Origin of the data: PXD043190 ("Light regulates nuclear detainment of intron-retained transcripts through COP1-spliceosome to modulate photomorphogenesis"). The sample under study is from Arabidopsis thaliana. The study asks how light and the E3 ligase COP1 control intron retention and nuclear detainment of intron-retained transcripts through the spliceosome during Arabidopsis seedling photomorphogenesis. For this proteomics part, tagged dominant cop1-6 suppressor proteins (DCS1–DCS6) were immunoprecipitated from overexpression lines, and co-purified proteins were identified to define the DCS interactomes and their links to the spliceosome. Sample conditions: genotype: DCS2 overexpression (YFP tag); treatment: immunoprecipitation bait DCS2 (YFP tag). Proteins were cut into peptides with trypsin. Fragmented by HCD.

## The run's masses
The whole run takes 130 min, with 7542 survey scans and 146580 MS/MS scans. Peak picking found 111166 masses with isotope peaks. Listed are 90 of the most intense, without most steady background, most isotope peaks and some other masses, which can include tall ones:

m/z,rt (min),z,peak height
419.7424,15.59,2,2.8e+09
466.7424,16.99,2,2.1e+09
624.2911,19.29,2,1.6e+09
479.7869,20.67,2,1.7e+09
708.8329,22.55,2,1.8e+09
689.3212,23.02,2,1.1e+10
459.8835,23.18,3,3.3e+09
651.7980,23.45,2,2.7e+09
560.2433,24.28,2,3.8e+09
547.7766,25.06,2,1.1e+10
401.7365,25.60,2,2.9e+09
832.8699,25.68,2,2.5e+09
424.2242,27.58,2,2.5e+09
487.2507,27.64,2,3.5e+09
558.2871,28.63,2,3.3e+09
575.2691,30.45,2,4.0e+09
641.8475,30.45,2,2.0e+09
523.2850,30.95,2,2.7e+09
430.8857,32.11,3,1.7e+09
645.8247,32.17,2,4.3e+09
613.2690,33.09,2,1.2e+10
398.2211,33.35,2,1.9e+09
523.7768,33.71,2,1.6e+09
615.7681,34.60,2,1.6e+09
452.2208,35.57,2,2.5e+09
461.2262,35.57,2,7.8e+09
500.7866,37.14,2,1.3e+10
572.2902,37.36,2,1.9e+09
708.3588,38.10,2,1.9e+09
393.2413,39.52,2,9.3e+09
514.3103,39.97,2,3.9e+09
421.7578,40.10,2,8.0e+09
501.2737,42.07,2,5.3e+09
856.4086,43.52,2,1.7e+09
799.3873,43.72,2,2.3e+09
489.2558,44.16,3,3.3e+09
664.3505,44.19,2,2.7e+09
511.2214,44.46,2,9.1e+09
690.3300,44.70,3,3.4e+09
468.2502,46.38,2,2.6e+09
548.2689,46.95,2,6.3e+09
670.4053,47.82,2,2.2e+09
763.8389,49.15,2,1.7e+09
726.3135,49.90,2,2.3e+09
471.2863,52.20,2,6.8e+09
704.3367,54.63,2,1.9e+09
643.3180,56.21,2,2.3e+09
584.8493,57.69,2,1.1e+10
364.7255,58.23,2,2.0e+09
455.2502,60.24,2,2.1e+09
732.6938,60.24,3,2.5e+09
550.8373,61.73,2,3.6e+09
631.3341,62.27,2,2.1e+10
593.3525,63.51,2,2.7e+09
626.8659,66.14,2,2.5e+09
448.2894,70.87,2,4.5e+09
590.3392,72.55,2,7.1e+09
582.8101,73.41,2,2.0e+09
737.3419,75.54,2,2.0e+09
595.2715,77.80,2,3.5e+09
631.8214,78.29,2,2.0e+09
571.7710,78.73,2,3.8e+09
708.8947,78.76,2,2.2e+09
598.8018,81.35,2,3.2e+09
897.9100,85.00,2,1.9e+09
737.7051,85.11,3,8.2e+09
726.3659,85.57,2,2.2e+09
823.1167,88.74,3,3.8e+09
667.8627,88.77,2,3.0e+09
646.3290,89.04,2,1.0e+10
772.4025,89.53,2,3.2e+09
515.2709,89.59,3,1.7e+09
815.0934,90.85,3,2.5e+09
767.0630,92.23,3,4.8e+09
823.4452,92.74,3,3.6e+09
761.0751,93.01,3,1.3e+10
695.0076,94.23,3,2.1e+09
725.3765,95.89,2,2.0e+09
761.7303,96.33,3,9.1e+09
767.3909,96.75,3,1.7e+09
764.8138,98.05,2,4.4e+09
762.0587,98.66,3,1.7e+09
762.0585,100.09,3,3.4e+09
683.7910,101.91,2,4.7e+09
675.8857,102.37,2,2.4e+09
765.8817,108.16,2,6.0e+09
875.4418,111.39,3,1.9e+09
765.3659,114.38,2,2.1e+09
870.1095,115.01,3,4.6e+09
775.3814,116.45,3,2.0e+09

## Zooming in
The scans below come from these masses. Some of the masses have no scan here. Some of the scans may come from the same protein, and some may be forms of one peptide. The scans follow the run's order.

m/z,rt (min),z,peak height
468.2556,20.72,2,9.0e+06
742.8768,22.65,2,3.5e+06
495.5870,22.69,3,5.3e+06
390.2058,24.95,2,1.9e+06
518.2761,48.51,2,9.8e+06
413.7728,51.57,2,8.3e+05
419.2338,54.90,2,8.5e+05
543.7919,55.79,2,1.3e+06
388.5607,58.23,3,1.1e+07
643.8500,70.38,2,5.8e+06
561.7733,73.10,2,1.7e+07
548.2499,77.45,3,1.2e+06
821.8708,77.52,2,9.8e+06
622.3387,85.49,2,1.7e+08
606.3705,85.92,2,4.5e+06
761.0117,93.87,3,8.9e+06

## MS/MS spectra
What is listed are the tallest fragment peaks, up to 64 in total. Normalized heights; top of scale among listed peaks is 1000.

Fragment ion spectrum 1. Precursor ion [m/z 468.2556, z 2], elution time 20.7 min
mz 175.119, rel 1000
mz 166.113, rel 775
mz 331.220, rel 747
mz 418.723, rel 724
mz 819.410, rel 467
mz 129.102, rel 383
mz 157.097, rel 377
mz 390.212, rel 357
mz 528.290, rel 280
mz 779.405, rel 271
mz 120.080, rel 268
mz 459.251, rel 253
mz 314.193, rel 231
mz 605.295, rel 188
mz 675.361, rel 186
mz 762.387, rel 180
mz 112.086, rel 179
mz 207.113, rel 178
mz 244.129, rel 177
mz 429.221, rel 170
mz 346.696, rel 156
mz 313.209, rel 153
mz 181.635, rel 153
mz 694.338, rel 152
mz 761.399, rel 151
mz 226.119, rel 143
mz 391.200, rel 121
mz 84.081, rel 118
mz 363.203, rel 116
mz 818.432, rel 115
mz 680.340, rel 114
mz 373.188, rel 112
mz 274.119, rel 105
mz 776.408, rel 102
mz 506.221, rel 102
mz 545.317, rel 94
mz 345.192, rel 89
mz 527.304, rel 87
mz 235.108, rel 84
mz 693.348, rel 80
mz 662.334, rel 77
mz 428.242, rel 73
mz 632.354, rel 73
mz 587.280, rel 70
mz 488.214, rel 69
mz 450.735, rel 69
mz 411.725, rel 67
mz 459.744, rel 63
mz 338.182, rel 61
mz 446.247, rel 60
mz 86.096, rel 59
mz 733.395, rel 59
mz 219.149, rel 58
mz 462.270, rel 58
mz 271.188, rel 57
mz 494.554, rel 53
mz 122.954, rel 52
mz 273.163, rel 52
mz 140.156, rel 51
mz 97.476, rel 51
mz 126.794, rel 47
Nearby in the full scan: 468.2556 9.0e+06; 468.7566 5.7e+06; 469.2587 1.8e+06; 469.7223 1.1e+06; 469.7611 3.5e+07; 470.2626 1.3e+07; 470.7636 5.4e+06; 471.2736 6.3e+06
Labelled peaks: 112.086 immonium R-NH3 | 120.080 immonium F | 129.102 a2 | 157.097 b2 | 175.119 y1 | 207.113 int. SF-CO | 226.119 b3-H2O | 235.108 int. SF | 244.129 b3 | 273.163 y4^2+ | 313.209 y2-H2O | 314.193 y2-NH3 | 331.220 y2 | 338.182 y5-NH3^2+ | 346.696 y5^2+ | 363.203 a4 | 373.188 b4-H2O | 390.212 y6^2+ | 391.200 b4 | 418.723 y7^2+ | 428.242 y3-H2O | 429.221 y3-NH3 | 446.247 y3 | 459.251 prec-H2O^2+ | 459.744 prec-NH3^2+ | 527.304 y4-H2O | 528.290 y4-NH3 | 545.317 y4 | 587.280 b6-H2O | 605.295 b6 | 675.361 y5-NH3 | 733.395 a7 | 761.399 b7 | 762.387 y6-NH3 | 779.405 y6 | 818.432 y7-H2O | 819.410 y7-NH3
Sequences that fit:
  VGSFVDRR, very high, 99%
Source protein: Zeta-carotene desaturase, chloroplastic/chromoplastic (ZDS1, Q38893)

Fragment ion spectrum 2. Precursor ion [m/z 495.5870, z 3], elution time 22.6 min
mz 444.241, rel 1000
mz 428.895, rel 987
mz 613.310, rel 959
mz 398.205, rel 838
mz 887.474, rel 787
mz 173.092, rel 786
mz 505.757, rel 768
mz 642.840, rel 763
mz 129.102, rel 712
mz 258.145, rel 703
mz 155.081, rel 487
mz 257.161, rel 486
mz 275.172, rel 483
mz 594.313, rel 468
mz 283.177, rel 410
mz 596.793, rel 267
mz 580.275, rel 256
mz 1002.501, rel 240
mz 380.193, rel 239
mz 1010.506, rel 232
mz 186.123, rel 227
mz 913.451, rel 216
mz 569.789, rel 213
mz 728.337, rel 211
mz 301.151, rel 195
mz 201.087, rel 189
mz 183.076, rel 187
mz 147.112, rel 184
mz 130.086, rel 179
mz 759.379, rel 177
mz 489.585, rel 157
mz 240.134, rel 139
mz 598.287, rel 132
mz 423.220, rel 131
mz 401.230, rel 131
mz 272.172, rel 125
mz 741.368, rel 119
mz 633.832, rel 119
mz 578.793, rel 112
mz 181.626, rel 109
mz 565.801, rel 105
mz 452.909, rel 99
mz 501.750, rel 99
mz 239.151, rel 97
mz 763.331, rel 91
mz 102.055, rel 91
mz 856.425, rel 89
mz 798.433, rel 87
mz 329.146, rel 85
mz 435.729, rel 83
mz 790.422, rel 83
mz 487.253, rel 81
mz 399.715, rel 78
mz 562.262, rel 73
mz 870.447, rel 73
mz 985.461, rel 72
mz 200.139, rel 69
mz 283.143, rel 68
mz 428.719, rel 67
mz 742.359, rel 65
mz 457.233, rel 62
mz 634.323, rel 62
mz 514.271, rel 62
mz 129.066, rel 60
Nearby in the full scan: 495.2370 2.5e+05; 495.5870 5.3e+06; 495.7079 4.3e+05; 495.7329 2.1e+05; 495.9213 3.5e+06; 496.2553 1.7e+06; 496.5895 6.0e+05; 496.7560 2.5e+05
Labelled peaks: 102.055 a1 | 129.102 y1-H2O | 130.086 y1-NH3 | 147.112 y1 | 155.081 int. PG | 173.092 a2 | 183.076 b2-H2O | 186.123 int. GK | 201.087 b2 | 257.161 y2-H2O | 258.145 y2-NH3 | 275.172 y2 | 283.177 int. PGK | 301.151 int. GKD | 398.205 int. PGKD | 401.230 int. PFR | 428.895 y11^3+ | 435.729 y7-NH3^2+ | 444.241 y7^2+ | 487.253 y4 | 489.585 prec-H2O^3+ | 501.750 y8^2+ | 565.801 y9^2+ | 580.275 b6-H2O | 594.313 y10^2+ | 596.793 b11-H2O^2+ | 598.287 b6 | 613.310 int. PFRPD | 633.832 y11-H2O^2+ | 634.323 y11-NH3^2+ | 642.840 y11^2+ | 741.368 int. PFRPDQ | 790.422 y6 | 870.447 y7-NH3 | 887.474 y7 | 1002.501 y8
Sequences that fit:
  EAPGKDPFRPDQK, very high, 99%
Source protein: Zeta-carotene desaturase, chloroplastic/chromoplastic (ZDS1, Q38893)

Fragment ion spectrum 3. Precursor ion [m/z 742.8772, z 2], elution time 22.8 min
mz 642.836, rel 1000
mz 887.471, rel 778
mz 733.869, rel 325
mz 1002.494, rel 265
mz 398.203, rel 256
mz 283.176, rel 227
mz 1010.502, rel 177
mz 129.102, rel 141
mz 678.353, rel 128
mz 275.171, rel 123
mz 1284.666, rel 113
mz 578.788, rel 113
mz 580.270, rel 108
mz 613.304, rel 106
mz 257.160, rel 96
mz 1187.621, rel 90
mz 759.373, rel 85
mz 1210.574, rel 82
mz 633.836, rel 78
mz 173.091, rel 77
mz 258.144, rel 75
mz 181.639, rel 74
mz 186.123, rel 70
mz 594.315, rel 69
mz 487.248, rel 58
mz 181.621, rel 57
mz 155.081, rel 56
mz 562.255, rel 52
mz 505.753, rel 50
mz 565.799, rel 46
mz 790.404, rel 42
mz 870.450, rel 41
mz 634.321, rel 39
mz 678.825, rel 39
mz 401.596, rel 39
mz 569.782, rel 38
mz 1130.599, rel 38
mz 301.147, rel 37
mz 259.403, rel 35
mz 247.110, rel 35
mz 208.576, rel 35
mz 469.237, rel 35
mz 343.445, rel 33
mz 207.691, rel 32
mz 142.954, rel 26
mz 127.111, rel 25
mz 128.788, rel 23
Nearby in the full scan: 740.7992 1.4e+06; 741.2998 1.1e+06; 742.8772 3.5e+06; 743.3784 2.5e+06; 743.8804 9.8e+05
Same neutral mass as scan 2, at another charge and at about the same time. The peaks in common include that scan's y2, y4, y7, y8, y9^2+, y10^2+ and y11^2+.
Labelled peaks: 129.102 y1-H2O | 155.081 int. PG | 173.091 a2 | 186.123 int. GK | 257.160 y2-H2O | 258.144 y2-NH3 | 275.171 y2 | 283.176 int. PGK | 301.147 int. GKD | 398.203 int. PGKD | 469.237 y4-H2O | 487.248 y4 | 565.799 y9^2+ | 580.270 b6-H2O | 594.315 y10^2+ | 613.304 int. PFRPD | 633.836 y11-H2O^2+ | 634.321 y11-NH3^2+ | 642.836 y11^2+ | 678.353 y12^2+ | 733.869 prec-H2O^2+ | 870.450 y7-NH3 | 887.471 y7 | 1002.494 y8 | 1130.599 y9 | 1187.621 y10 | 1210.574 b11 | 1284.666 y11
Sequences that fit:
  EAPGKDPFRPDQK, very high, 99%
Source protein: Zeta-carotene desaturase, chloroplastic/chromoplastic (ZDS1, Q38893)

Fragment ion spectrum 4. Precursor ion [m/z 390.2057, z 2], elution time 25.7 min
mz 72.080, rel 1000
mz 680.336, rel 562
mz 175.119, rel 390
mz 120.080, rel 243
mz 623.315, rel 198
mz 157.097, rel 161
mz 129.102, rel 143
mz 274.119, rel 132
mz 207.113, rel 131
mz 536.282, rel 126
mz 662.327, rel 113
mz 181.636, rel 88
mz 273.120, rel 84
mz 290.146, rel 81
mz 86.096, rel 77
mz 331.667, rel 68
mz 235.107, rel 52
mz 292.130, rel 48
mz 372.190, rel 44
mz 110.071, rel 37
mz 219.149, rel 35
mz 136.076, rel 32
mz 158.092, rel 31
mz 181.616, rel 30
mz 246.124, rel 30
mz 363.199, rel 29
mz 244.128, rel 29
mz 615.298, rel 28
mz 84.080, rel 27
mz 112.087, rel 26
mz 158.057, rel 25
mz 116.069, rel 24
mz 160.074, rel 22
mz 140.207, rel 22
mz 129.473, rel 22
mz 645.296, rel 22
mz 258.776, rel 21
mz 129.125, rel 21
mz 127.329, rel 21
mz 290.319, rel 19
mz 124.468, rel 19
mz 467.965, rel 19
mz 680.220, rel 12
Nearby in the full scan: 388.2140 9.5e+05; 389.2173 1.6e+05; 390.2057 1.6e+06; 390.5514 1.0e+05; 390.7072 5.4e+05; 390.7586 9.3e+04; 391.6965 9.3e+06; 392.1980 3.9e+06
Compared with scan 1, the neutral mass is about 156.10 Da lighter. The peaks in common include that scan's b2, b3 and y1. Shifted by that mass: that scan's y3 to 290.146 (y2 here), y6 to 623.315 (y5 here).
Labelled peaks: 72.080 immonium V | 112.087 immonium R-NH3 | 120.080 immonium F | 129.102 a2 | 157.097 b2 | 158.092 y1-NH3 | 175.119 y1 | 207.113 int. SF-CO | 235.107 int. SF | 244.128 b3 | 273.120 y2-NH3 | 274.119 int. GSF-H2O | 290.146 y2 | 292.130 int. GSF | 331.667 y6-H2O^2+ | 372.190 y3-NH3 | 536.282 y4 | 623.315 y5 | 662.327 y6-H2O | 680.336 y6
Sequences that fit:
  VGSFVDR, high, 95%
Source protein: Zeta-carotene desaturase, chloroplastic/chromoplastic (ZDS1, Q38893)

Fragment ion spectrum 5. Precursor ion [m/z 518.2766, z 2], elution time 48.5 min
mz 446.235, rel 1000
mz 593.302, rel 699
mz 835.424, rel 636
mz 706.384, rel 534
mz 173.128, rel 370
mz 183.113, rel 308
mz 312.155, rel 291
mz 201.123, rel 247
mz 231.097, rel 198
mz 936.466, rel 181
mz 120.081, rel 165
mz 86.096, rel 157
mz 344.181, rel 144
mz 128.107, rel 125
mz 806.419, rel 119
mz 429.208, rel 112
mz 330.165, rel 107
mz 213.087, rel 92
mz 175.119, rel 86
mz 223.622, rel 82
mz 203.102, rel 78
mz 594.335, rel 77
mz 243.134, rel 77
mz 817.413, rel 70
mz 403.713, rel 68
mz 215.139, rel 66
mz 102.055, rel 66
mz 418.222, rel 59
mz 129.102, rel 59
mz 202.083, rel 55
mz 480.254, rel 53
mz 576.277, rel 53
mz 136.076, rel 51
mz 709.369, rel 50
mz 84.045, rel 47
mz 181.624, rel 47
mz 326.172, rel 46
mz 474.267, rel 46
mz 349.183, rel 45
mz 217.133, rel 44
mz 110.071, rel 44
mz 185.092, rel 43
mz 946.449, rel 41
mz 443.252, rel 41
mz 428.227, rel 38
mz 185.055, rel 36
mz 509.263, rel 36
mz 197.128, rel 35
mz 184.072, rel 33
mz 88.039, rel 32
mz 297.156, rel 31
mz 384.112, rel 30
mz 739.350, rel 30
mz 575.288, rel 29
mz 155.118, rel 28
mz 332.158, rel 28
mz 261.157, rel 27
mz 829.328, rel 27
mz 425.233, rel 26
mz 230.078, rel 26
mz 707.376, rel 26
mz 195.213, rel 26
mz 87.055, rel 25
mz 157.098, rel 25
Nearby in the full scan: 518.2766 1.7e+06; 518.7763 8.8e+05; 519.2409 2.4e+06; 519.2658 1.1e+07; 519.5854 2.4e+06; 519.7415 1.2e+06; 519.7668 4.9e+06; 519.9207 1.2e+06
Labelled peaks: 84.045 immonium E-H2O | 86.096 immonium L/I | 102.055 immonium E | 120.081 immonium F | 157.098 int. PS-CO | 173.128 a2 | 175.119 y1 | 183.113 b2-H2O | 185.092 int. PS | 201.123 b2 | 203.102 int. TE-CO | 213.087 int. TE-H2O | 215.139 int. EL-CO | 223.622 y4^2+ | 231.097 int. TE | 243.134 int. EL | 261.157 int. LF | 297.156 y5^2+ | 312.155 b3-H2O | 326.172 int. TEL-H2O | 330.165 b3 | 332.158 y3-NH3 | 344.181 int. TEL | 349.183 y3 | 418.222 y7^2+ | 425.233 b4-H2O | 428.227 y4-H2O | 429.208 y4-NH3 | 443.252 b4 | 446.235 y4 | 509.263 prec-H2O^2+ | 575.288 y5-H2O | 576.277 y5-NH3 | 593.302 y5 | 706.384 y6 | 817.413 y7-H2O | 835.424 y7 | 936.466 y8
Sequences that fit:
  VTELFPSSR, very high, 99%
Source protein: Zeta-carotene desaturase, chloroplastic/chromoplastic (ZDS1, Q38893)

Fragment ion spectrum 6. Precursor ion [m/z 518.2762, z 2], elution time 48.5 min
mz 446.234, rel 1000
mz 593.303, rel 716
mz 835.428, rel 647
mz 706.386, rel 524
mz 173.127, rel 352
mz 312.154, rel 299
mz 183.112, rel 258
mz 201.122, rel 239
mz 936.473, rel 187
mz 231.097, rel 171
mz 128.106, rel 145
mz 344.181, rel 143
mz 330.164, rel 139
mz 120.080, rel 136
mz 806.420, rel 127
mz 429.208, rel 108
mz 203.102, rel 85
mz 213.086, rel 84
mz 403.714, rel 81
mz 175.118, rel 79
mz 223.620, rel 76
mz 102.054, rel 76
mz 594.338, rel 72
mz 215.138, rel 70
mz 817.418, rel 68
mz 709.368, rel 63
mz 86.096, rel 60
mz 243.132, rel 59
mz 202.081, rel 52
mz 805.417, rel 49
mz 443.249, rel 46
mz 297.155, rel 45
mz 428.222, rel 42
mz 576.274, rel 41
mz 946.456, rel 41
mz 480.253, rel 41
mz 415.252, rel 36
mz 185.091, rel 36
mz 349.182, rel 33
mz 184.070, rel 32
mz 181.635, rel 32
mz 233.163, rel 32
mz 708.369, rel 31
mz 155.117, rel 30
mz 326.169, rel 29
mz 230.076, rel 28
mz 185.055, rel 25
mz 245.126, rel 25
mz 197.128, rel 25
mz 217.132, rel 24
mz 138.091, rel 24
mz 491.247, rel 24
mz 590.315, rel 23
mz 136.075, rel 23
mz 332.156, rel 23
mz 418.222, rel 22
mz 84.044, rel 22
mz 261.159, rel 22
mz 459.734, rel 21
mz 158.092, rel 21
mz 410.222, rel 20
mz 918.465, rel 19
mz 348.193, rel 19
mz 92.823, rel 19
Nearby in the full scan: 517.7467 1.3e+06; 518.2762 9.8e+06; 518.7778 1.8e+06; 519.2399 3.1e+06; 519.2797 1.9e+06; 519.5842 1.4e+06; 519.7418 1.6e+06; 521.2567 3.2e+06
Same precursor as scan 5 and at about the same time. Recurring here: scan 5's y4, y4^2+, y5, y5^2+, y6, y7, y7^2+ and y8.
Labelled peaks: 84.044 immonium E-H2O | 86.096 immonium L/I | 102.054 immonium E | 120.080 immonium F | 158.092 y1-NH3 | 173.127 a2 | 175.118 y1 | 183.112 b2-H2O | 185.091 int. PS | 201.122 b2 | 203.102 int. TE-CO | 213.086 int. TE-H2O | 215.138 int. EL-CO | 223.620 y4^2+ | 231.097 int. TE | 233.163 int. LF-CO | 243.132 int. EL | 245.126 y2-NH3 | 261.159 int. LF | 297.155 y5^2+ | 312.154 b3-H2O | 326.169 int. TEL-H2O | 330.164 b3 | 332.156 y3-NH3 | 344.181 int. TEL | 349.182 y3 | 415.252 a4 | 418.222 y7^2+ | 428.222 y4-H2O | 429.208 y4-NH3 | 443.249 b4 | 446.234 y4 | 459.734 y8-H2O^2+ | 491.247 int. TELF | 576.274 y5-NH3 | 590.315 b5 | 593.303 y5 | 706.386 y6 | 817.418 y7-H2O | 835.428 y7 | 918.465 y8-H2O | 936.473 y8
Sequences that fit:
  VTELFPSSR, very high, 99%
Source protein: Zeta-carotene desaturase, chloroplastic/chromoplastic (ZDS1, Q38893)

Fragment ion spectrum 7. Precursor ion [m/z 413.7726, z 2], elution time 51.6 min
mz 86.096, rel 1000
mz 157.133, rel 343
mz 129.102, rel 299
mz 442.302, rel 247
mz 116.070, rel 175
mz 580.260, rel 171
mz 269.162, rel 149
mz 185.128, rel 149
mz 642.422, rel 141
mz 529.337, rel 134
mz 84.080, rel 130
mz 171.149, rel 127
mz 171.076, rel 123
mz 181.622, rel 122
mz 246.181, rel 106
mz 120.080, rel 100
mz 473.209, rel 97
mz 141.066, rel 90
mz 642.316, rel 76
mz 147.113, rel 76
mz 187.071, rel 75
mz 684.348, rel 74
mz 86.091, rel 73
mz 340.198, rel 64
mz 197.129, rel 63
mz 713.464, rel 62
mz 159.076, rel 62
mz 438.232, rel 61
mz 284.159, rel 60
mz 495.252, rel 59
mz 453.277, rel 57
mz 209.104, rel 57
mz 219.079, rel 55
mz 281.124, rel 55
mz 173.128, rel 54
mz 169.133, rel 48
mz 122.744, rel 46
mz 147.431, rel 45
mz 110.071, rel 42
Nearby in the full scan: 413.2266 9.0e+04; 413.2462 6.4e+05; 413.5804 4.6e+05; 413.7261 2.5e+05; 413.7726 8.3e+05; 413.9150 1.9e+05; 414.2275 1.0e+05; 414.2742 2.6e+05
Labelled peaks: 84.080 immonium K-NH3 | 86.096 immonium L/I | 129.102 y1-H2O | 147.113 y1 | 157.133 a2 | 169.133 int. PV-CO | 185.128 b2 | 197.129 int. PV | 246.181 y2 | 284.159 int. SPV | 442.302 y4 | 529.337 y5 | 642.422 y6
Sequences that fit:
  LALSPVVK, very high, 99%
Source protein: Zeta-carotene desaturase, chloroplastic/chromoplastic (ZDS1, Q38893)

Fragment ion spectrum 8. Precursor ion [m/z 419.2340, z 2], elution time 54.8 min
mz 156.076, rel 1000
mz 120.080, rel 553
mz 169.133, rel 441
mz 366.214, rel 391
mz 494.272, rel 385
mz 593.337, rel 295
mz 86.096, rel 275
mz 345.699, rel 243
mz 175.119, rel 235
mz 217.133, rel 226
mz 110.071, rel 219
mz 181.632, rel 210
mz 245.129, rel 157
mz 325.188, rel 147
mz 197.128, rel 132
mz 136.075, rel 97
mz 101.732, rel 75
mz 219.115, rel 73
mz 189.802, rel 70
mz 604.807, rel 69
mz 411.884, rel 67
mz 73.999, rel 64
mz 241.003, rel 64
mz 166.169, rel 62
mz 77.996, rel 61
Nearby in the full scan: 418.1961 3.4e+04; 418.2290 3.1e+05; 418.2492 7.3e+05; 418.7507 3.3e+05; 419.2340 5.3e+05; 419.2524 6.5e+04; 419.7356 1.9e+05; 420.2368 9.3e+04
Labelled peaks: 86.096 immonium L/I | 110.071 immonium H | 120.080 immonium F | 156.076 y1 | 169.133 int. PV-CO | 197.128 int. PV | 217.133 a2 | 245.129 b2 | 325.188 int. PVGA | 345.699 y7^2+ | 366.214 y3 | 494.272 y5 | 593.337 y6
Sequences that fit:
  FPVGAPIH, very high, 99%
Source protein: Zeta-carotene desaturase, chloroplastic/chromoplastic (ZDS1, Q38893)

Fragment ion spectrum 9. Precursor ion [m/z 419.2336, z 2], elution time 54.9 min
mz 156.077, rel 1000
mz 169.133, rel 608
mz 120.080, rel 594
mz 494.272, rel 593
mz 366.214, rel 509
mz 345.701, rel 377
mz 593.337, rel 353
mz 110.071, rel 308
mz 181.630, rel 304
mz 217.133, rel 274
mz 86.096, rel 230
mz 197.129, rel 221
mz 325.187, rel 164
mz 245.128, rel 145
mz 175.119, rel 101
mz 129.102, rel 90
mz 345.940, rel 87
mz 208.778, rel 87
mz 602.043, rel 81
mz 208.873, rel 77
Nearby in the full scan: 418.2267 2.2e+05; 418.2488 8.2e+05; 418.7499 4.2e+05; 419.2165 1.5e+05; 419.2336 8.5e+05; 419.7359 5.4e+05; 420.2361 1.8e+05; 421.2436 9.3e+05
The same precursor as scan 8 and at about the same time. The peaks in common include that scan's b2, y1, y3, y5, y6 and y7^2+.
Labelled peaks: 86.096 immonium L/I | 110.071 immonium H | 120.080 immonium F | 156.077 y1 | 169.133 int. PV-CO | 197.129 int. PV | 217.133 a2 | 245.128 b2 | 325.187 int. PVGA | 345.701 y7^2+ | 366.214 y3 | 494.272 y5 | 593.337 y6
Sequences that fit:
  FPVGAPIH, very high, 99%
Source protein: Zeta-carotene desaturase, chloroplastic/chromoplastic (ZDS1, Q38893)

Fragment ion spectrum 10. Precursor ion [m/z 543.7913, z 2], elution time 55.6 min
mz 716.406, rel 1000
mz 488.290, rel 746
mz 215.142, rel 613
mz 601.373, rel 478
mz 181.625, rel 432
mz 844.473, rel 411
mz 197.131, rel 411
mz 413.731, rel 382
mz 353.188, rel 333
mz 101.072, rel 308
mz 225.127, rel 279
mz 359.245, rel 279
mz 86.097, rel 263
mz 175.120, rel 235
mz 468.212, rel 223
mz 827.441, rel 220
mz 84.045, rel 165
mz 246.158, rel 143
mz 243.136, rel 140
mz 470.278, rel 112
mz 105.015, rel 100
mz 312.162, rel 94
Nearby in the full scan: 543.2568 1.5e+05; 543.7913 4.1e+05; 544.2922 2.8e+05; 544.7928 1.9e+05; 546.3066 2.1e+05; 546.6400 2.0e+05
Labelled peaks: 84.045 immonium E-H2O | 86.097 immonium L/I | 101.072 immonium Q | 175.120 y1 | 215.142 a2 | 225.127 b2-H2O | 243.136 b2 | 246.158 y2 | 353.188 b3-H2O | 359.245 y3 | 413.731 y7-H2O^2+ | 468.212 b4-H2O | 470.278 y4-H2O | 488.290 y4 | 601.373 y5 | 716.406 y6 | 827.441 y7-NH3 | 844.473 y7
Sequences that fit:
  ELQDIELAR, very high, 99%
Source protein: Zeta-carotene desaturase, chloroplastic/chromoplastic (ZDS1, Q38893)

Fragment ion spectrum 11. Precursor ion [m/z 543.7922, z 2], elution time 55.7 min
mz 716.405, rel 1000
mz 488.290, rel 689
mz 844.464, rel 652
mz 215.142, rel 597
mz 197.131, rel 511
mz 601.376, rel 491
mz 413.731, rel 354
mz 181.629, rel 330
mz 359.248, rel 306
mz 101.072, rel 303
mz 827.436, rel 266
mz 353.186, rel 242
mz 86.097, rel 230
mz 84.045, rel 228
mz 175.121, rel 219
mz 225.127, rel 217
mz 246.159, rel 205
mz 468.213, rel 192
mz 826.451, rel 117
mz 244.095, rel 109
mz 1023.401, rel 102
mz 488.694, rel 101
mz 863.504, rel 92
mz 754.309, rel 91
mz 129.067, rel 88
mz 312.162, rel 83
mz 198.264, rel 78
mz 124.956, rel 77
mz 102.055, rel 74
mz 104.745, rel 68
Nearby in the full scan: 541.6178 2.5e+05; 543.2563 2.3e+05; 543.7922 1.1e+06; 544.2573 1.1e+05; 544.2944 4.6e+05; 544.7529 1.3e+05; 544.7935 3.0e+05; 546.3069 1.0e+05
Same precursor as scan 10 and at about the same time. Shared peaks include scan 10's y1, y2, y3, y4, y5, y6 and y7.
Labelled peaks: 84.045 immonium E-H2O | 86.097 immonium L/I | 101.072 immonium Q | 102.055 a1 | 175.121 y1 | 215.142 a2 | 225.127 b2-H2O | 244.095 int. QD | 246.159 y2 | 353.186 b3-H2O | 359.248 y3 | 413.731 y7-H2O^2+ | 468.213 b4-H2O | 488.290 y4 | 601.376 y5 | 716.405 y6 | 826.451 y7-H2O | 827.436 y7-NH3 | 844.464 y7
Sequences that fit:
  ELQDIELAR, very high, 99%
Source protein: Zeta-carotene desaturase, chloroplastic/chromoplastic (ZDS1, Q38893)

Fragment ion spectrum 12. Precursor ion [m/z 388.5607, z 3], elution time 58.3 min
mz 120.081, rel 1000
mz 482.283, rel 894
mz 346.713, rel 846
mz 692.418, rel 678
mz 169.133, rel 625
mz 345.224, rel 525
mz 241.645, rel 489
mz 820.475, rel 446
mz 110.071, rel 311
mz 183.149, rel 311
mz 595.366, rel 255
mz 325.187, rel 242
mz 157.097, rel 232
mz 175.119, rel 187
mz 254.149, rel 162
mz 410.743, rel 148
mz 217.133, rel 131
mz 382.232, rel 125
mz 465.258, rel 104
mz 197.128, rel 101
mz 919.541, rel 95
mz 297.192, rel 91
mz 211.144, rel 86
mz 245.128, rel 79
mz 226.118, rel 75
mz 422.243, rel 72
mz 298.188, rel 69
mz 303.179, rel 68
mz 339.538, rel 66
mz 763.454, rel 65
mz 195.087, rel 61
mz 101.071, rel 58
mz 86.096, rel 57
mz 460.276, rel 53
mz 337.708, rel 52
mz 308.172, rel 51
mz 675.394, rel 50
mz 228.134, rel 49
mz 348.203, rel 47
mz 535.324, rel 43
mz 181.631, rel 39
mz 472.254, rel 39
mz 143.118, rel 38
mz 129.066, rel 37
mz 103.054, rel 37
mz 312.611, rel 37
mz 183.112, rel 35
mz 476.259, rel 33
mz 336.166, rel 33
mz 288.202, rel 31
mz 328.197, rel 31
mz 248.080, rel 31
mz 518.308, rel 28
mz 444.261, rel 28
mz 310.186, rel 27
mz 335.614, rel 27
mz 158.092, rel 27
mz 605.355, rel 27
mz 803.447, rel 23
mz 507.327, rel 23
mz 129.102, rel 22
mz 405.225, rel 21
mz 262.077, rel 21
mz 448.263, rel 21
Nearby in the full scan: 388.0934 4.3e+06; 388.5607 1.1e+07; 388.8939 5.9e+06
Against scan 8, this peptide measures about 326.21 Da heavier. Recurring here: scan 8's b2. Shifted by that mass: scan 8's y1 to 482.283 (y4 here), y3 to 692.418 (y6 here), y5 to 820.475 (y8 here), y6 to 919.541 (y9 here).
Labelled peaks: 86.096 immonium L/I | 101.071 int. GA-CO | 110.071 immonium H | 120.081 immonium F | 129.066 int. GA | 129.102 int. VG-CO | 157.097 int. VG | 158.092 y1-NH3 | 169.133 int. PV-CO | 175.119 y1 | 183.149 int. PI-CO | 195.087 int. HG | 197.128 int. PV | 211.144 int. PI | 217.133 a2 | 226.118 int. GAP | 228.134 int. VGA | 241.645 y4^2+ | 245.128 b2 | 254.149 int. PVG | 288.202 y2 | 298.188 y5^2+ | 308.172 int. IHG | 325.187 int. PVGA | 328.197 y3-NH3 | 339.538 y10^3+ | 345.224 y3 | 346.713 y6^2+ | 348.203 int. PIH | 382.232 y7^2+ | 405.225 int. PIHG | 410.743 y8^2+ | 444.261 a5 | 460.276 y9^2+ | 465.258 y4-NH3 | 472.254 b5 | 482.283 y4 | 518.308 int. PIHGI | 535.324 int. PVGAPI | 595.366 y5 | 675.394 y6-NH3 | 692.418 y6 | 763.454 y7 | 803.447 y8-NH3 | 820.475 y8 | 919.541 y9
Sequences that fit:
  FPVGAPIHGIR, very high, 99%
Source protein: Zeta-carotene desaturase, chloroplastic/chromoplastic (ZDS1, Q38893)

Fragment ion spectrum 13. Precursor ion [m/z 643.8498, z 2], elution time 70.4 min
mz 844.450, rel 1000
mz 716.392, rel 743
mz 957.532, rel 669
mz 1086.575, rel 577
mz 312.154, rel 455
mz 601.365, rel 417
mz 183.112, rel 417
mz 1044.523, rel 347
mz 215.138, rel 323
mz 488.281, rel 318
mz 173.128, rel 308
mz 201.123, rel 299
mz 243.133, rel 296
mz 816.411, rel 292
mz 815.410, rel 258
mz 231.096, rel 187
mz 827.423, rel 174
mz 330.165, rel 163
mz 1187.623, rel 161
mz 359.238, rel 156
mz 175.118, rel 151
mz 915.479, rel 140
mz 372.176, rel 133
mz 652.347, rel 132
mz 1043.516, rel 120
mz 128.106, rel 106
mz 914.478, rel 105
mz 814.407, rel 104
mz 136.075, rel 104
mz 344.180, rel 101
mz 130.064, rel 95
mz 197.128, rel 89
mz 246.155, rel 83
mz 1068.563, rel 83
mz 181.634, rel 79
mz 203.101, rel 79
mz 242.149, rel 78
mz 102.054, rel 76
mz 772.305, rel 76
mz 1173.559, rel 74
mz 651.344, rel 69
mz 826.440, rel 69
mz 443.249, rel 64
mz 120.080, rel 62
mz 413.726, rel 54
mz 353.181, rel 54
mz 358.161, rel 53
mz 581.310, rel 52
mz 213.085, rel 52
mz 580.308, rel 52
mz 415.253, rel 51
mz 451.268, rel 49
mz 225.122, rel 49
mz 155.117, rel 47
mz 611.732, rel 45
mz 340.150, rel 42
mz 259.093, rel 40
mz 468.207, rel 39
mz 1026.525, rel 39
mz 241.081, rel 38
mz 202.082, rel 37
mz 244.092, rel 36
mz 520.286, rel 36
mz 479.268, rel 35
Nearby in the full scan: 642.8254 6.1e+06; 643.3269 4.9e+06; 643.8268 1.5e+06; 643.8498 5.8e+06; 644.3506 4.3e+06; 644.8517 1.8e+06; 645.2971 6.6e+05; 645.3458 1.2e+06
Compared with scan 11, the neutral mass is about 200.12 Da heavier. Shared peaks include scan 11's y1, y2, y3, y4, y5, y6 and y7.
Labelled peaks: 102.054 immonium E | 173.128 a2 | 175.118 y1 | 183.112 b2-H2O | 201.123 b2 | 203.101 int. TE-CO | 213.085 int. TE-H2O | 215.138 int. EL-CO | 225.122 int. EL-H2O | 231.096 int. TE | 242.149 int. LQ | 243.133 int. EL | 244.092 int. QD | 246.155 y2 | 312.154 b3-H2O | 330.165 b3 | 340.150 int. DIE-H2O | 344.180 int. TEL | 358.161 int. DIE | 359.238 y3 | 413.726 y7-H2O^2+ | 415.253 a4 | 443.249 b4 | 479.268 y8^2+ | 488.281 y4 | 601.365 y5 | 716.392 y6 | 826.440 y7-H2O | 827.423 y7-NH3 | 844.450 y7 | 957.532 y8 | 1068.563 y9-H2O | 1086.575 y9 | 1187.623 y10
Sequences that fit:
  VTELQDIELAR, very high, 99%
Source protein: Zeta-carotene desaturase, chloroplastic/chromoplastic (ZDS1, Q38893)

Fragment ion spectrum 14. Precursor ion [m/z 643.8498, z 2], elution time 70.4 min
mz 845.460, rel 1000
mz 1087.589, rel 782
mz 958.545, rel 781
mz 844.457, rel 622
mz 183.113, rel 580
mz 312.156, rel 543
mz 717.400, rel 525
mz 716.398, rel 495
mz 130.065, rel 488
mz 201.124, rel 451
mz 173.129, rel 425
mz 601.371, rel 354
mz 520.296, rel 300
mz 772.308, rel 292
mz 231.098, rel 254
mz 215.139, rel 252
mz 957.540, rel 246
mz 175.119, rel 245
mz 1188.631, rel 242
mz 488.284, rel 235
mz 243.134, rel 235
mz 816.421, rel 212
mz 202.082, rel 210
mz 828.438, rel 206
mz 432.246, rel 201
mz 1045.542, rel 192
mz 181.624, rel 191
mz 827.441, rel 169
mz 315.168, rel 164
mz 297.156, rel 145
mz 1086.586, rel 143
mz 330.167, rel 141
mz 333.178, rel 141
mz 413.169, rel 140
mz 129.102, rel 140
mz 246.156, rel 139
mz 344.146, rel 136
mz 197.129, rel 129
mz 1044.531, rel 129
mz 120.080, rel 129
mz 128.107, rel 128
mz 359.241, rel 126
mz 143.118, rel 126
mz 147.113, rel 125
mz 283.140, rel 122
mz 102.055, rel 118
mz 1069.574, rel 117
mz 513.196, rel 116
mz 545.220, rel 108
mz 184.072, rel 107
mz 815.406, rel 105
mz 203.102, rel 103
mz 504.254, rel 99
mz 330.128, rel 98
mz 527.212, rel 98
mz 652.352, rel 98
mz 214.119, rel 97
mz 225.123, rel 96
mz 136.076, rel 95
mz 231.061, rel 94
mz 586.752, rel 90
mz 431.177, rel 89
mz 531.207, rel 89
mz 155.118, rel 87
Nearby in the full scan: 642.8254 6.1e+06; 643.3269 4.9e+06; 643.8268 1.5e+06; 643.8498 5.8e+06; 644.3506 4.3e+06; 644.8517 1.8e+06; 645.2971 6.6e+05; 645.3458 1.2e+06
Same precursor as scan 13 and at about the same time. Shared peaks include that scan's y2, y3, y4, y5, y6, y7, y8 and y9.
Labelled peaks: 102.055 immonium E | 173.129 a2 | 175.119 y1 | 183.113 b2-H2O | 201.124 b2 | 246.156 y2 | 312.156 b3-H2O | 330.167 b3 | 359.241 y3 | 488.284 y4 | 601.371 y5 | 716.398 y6 | 827.441 y7-NH3 | 844.457 y7 | 957.540 y8 | 1069.574 y9-NH3 | 1086.586 y9
Sequences that fit:
  VTELQDIELAR, very high, 99%
Source protein: Zeta-carotene desaturase, chloroplastic/chromoplastic (ZDS1, Q38893)

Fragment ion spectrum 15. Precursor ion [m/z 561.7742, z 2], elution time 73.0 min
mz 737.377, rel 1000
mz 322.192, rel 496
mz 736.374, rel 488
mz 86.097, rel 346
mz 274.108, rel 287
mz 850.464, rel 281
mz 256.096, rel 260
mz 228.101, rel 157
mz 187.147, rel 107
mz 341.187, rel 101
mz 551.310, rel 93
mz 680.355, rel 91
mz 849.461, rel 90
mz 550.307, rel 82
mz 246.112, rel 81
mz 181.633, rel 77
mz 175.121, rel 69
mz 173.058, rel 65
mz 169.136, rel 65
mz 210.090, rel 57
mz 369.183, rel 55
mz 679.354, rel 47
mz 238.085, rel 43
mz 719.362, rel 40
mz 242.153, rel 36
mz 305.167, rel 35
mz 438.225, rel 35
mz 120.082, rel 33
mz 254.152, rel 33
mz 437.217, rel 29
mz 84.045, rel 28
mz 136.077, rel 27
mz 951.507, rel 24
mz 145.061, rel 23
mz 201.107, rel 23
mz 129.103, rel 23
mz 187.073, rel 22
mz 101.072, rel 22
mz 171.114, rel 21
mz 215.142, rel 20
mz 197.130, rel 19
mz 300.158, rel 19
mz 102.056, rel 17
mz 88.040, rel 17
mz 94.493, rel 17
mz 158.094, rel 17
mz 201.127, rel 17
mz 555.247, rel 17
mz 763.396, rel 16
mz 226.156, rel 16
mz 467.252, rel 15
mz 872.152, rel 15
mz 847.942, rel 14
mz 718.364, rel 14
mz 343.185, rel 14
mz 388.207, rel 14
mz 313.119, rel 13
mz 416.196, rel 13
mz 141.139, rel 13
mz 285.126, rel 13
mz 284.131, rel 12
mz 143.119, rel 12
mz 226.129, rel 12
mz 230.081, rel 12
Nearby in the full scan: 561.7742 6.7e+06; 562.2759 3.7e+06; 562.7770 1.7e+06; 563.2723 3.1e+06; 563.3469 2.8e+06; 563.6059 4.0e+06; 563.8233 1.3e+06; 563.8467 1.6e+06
Labelled peaks: 84.045 immonium E-H2O | 86.097 immonium L/I | 88.040 a1 | 102.056 immonium E | 120.082 immonium F | 143.119 int. IG-CO | 145.061 a2 | 158.094 y1-NH3 | 171.114 int. IG | 173.058 b2 | 175.121 y1 | 187.073 int. GE | 187.147 int. TI-CO | 197.130 int. TI-H2O | 215.142 int. TI | 246.112 a3 | 256.096 b3-H2O | 274.108 b3 | 300.158 int. IGE | 305.167 y2-NH3 | 322.192 y2 | 369.183 b4-H2O | 437.217 y3 | 550.307 y4 | 555.247 b6-H2O | 679.354 y5 | 718.364 y6-H2O | 736.374 y6 | 849.461 y7
Sequences that fit:
  DGTIGELDFR, very high, 99%
Source protein: Zeta-carotene desaturase, chloroplastic/chromoplastic (ZDS1, Q38893)

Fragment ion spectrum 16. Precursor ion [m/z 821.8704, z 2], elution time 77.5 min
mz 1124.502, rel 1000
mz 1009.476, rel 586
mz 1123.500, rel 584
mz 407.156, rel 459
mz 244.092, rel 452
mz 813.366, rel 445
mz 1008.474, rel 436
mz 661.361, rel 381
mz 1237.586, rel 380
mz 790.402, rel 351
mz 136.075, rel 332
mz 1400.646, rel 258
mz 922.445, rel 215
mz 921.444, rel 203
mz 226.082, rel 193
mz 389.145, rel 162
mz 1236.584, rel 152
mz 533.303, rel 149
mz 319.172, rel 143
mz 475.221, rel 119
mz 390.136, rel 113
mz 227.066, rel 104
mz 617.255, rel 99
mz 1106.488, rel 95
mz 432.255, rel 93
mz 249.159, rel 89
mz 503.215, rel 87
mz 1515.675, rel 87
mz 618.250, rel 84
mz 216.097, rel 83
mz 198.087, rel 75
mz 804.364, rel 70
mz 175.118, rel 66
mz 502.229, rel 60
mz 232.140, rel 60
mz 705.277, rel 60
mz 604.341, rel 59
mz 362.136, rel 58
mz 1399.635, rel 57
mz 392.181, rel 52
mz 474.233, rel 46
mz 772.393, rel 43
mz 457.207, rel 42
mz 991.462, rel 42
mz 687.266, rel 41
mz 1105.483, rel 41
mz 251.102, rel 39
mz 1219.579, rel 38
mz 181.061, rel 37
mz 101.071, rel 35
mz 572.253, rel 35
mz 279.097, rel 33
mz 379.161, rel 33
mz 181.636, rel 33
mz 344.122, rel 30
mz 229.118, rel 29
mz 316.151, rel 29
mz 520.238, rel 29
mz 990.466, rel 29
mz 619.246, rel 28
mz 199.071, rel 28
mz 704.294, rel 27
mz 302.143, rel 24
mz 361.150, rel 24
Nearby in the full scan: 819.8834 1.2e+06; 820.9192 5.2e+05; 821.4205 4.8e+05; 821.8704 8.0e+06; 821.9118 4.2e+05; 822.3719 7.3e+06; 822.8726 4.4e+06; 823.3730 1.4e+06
Labelled peaks: 101.071 a1 | 136.075 immonium Y | 175.118 y1 | 216.097 a2 | 226.082 b2-H2O | 227.066 b2-NH3 | 229.118 int. ID | 232.140 y2 | 244.092 b2 | 251.102 int. DY-CO | 279.097 int. DY | 302.143 y3-NH3 | 316.151 int. IDS | 319.172 y3 | 379.161 a3 | 389.145 b3-H2O | 392.181 int. DYI | 407.156 b3 | 432.255 y4 | 502.229 b4-H2O | 503.215 b4-NH3 | 520.238 b4 | 533.303 y5 | 604.341 y6 | 617.255 b5-H2O | 661.361 y7 | 705.277 b6-NH3 | 772.393 y8-H2O | 790.402 y8 | 921.444 y9 | 922.445 y9 isotope | 990.466 y10-H2O | 1008.474 y10 | 1105.483 y11-H2O | 1123.500 y11 | 1236.584 y12
Sequences that fit:
  QDYIDSMEGATLSGR, very high, 99%
Source protein: Zeta-carotene desaturase, chloroplastic/chromoplastic (ZDS1, Q38893)

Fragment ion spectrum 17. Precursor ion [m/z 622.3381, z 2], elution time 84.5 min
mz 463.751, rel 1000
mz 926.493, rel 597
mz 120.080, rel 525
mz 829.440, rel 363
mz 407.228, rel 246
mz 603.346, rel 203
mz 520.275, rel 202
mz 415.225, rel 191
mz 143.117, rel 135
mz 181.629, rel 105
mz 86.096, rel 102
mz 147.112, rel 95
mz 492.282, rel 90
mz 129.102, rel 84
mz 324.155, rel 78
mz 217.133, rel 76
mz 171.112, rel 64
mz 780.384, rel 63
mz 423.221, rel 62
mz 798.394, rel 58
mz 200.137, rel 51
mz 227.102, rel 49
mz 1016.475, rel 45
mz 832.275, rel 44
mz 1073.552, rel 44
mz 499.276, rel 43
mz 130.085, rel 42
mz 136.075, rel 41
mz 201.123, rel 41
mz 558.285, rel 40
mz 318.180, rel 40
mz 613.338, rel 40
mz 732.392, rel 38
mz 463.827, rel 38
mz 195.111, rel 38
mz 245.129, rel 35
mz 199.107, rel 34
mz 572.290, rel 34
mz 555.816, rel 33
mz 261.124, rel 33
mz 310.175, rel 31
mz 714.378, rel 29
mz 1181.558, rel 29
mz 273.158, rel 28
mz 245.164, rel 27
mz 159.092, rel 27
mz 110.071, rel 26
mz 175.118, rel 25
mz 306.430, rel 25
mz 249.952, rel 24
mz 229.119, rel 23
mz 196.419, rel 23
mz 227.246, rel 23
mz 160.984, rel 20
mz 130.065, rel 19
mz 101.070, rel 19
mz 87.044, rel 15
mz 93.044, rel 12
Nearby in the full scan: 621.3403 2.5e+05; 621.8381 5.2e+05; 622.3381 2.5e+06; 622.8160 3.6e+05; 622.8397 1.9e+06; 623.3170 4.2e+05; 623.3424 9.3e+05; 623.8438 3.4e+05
Labelled peaks: 86.096 immonium L/I | 120.080 immonium F | 129.102 y1-H2O | 130.085 y1-NH3 | 136.075 immonium Y | 143.117 a2 | 147.112 y1 | 171.112 b2 | 195.111 int. PP | 199.107 int. PE-CO | 217.133 int. FP-CO | 227.102 int. PE | 245.129 int. FP | 261.124 int. PY | 310.175 y2 | 318.180 b3 | 324.155 int. PPE | 407.228 y3 | 415.225 y7^2+ | 423.221 int. PEPV | 463.751 y8^2+ | 520.275 int. PPEPV | 603.346 y5 | 613.338 prec-H2O^2+ | 714.378 y6-H2O | 732.392 y6 | 829.440 y7 | 926.493 y8 | 1073.552 y9
Sequences that fit:
  GLFPPEPVPYK, very high, 99%
Source protein: Zeta-carotene desaturase, chloroplastic/chromoplastic (ZDS1, Q38893)

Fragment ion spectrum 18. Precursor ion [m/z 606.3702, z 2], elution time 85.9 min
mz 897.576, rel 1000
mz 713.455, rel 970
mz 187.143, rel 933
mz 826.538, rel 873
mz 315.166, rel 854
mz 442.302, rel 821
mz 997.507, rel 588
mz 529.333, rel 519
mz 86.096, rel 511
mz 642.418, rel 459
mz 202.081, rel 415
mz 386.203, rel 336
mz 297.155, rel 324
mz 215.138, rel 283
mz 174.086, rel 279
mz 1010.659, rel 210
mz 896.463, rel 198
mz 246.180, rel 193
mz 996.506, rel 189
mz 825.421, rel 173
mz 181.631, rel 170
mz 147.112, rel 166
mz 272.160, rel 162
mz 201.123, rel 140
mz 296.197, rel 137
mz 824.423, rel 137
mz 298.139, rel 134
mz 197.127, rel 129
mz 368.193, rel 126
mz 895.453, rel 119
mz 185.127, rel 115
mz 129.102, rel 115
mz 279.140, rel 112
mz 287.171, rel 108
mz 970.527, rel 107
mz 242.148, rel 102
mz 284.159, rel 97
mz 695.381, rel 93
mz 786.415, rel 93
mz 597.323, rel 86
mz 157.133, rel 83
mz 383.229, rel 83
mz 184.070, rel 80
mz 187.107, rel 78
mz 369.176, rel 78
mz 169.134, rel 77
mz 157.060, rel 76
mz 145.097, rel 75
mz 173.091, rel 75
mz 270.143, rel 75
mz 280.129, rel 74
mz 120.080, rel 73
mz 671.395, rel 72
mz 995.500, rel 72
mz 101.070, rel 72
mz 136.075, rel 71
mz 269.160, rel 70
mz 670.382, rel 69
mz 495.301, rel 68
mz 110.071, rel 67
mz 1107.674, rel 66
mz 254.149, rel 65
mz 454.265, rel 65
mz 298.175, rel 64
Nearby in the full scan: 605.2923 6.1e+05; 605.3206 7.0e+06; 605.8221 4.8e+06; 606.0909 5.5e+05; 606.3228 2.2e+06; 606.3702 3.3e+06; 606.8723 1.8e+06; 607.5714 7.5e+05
Compared with scan 7, the neutral mass is about 385.20 Da heavier. Shared peaks include that scan's y1, y2, y4, y5 and y6.
Labelled peaks: 86.096 immonium L/I | 129.102 y1-H2O | 147.112 y1 | 157.133 int. LA-CO | 169.134 int. PV-CO | 174.086 a2 | 184.070 b2-H2O | 185.127 int. LA | 197.127 int. PV | 201.123 int. SL | 202.081 b2 | 246.180 y2 | 254.149 int. SLA-H2O | 272.160 int. SLA | 284.159 int. SPV | 287.171 a3 | 296.197 int. PVV | 297.155 b3-H2O | 298.139 b3-NH3 | 298.175 int. LSP | 315.166 b3 | 368.193 b4-H2O | 369.176 b4-NH3 | 383.229 int. SPVV | 386.203 b4 | 442.302 y4 | 529.333 y5 | 642.418 y6 | 713.455 y7 | 826.538 y8 | 897.576 y9 | 1010.659 y10
Sequences that fit:
  NSLALALSPVVK, very high, 99%
Source protein: Zeta-carotene desaturase, chloroplastic/chromoplastic (ZDS1, Q38893)

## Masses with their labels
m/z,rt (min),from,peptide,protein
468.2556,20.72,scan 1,VGSFVDRR,ZDS1
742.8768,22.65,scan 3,EAPGKDPFRPDQK,ZDS1
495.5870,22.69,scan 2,EAPGKDPFRPDQK,ZDS1
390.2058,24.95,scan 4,VGSFVDR,ZDS1
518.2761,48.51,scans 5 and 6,VTELFPSSR,ZDS1
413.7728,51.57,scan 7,LALSPVVK,ZDS1
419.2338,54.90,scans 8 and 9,FPVGAPIH,ZDS1
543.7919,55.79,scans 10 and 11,ELQDIELAR,ZDS1
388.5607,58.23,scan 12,FPVGAPIHGIR,ZDS1
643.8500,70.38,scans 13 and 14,VTELQDIELAR,ZDS1
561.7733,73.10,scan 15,DGTIGELDFR,ZDS1
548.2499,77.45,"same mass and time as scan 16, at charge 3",QDYIDSMEGATLSGR,ZDS1
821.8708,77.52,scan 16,QDYIDSMEGATLSGR,ZDS1
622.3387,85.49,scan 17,GLFPPEPVPYK,ZDS1
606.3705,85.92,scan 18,NSLALALSPVVK,ZDS1
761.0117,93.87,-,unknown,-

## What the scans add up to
- Scans 1, 2, 3, 4, 5, 6, 7, 8, 9, 10, 11, 12, 13, 14, 15, 16, 17 and 18: 13 peptides of Zeta-carotene desaturase, chloroplastic/chromoplastic (ZDS1, Q38893). These scans cover residues 43-53, 95-102, 146-166, 182-193, 378-388, 456-464, 483-495 and 510-524 of its 558 residues.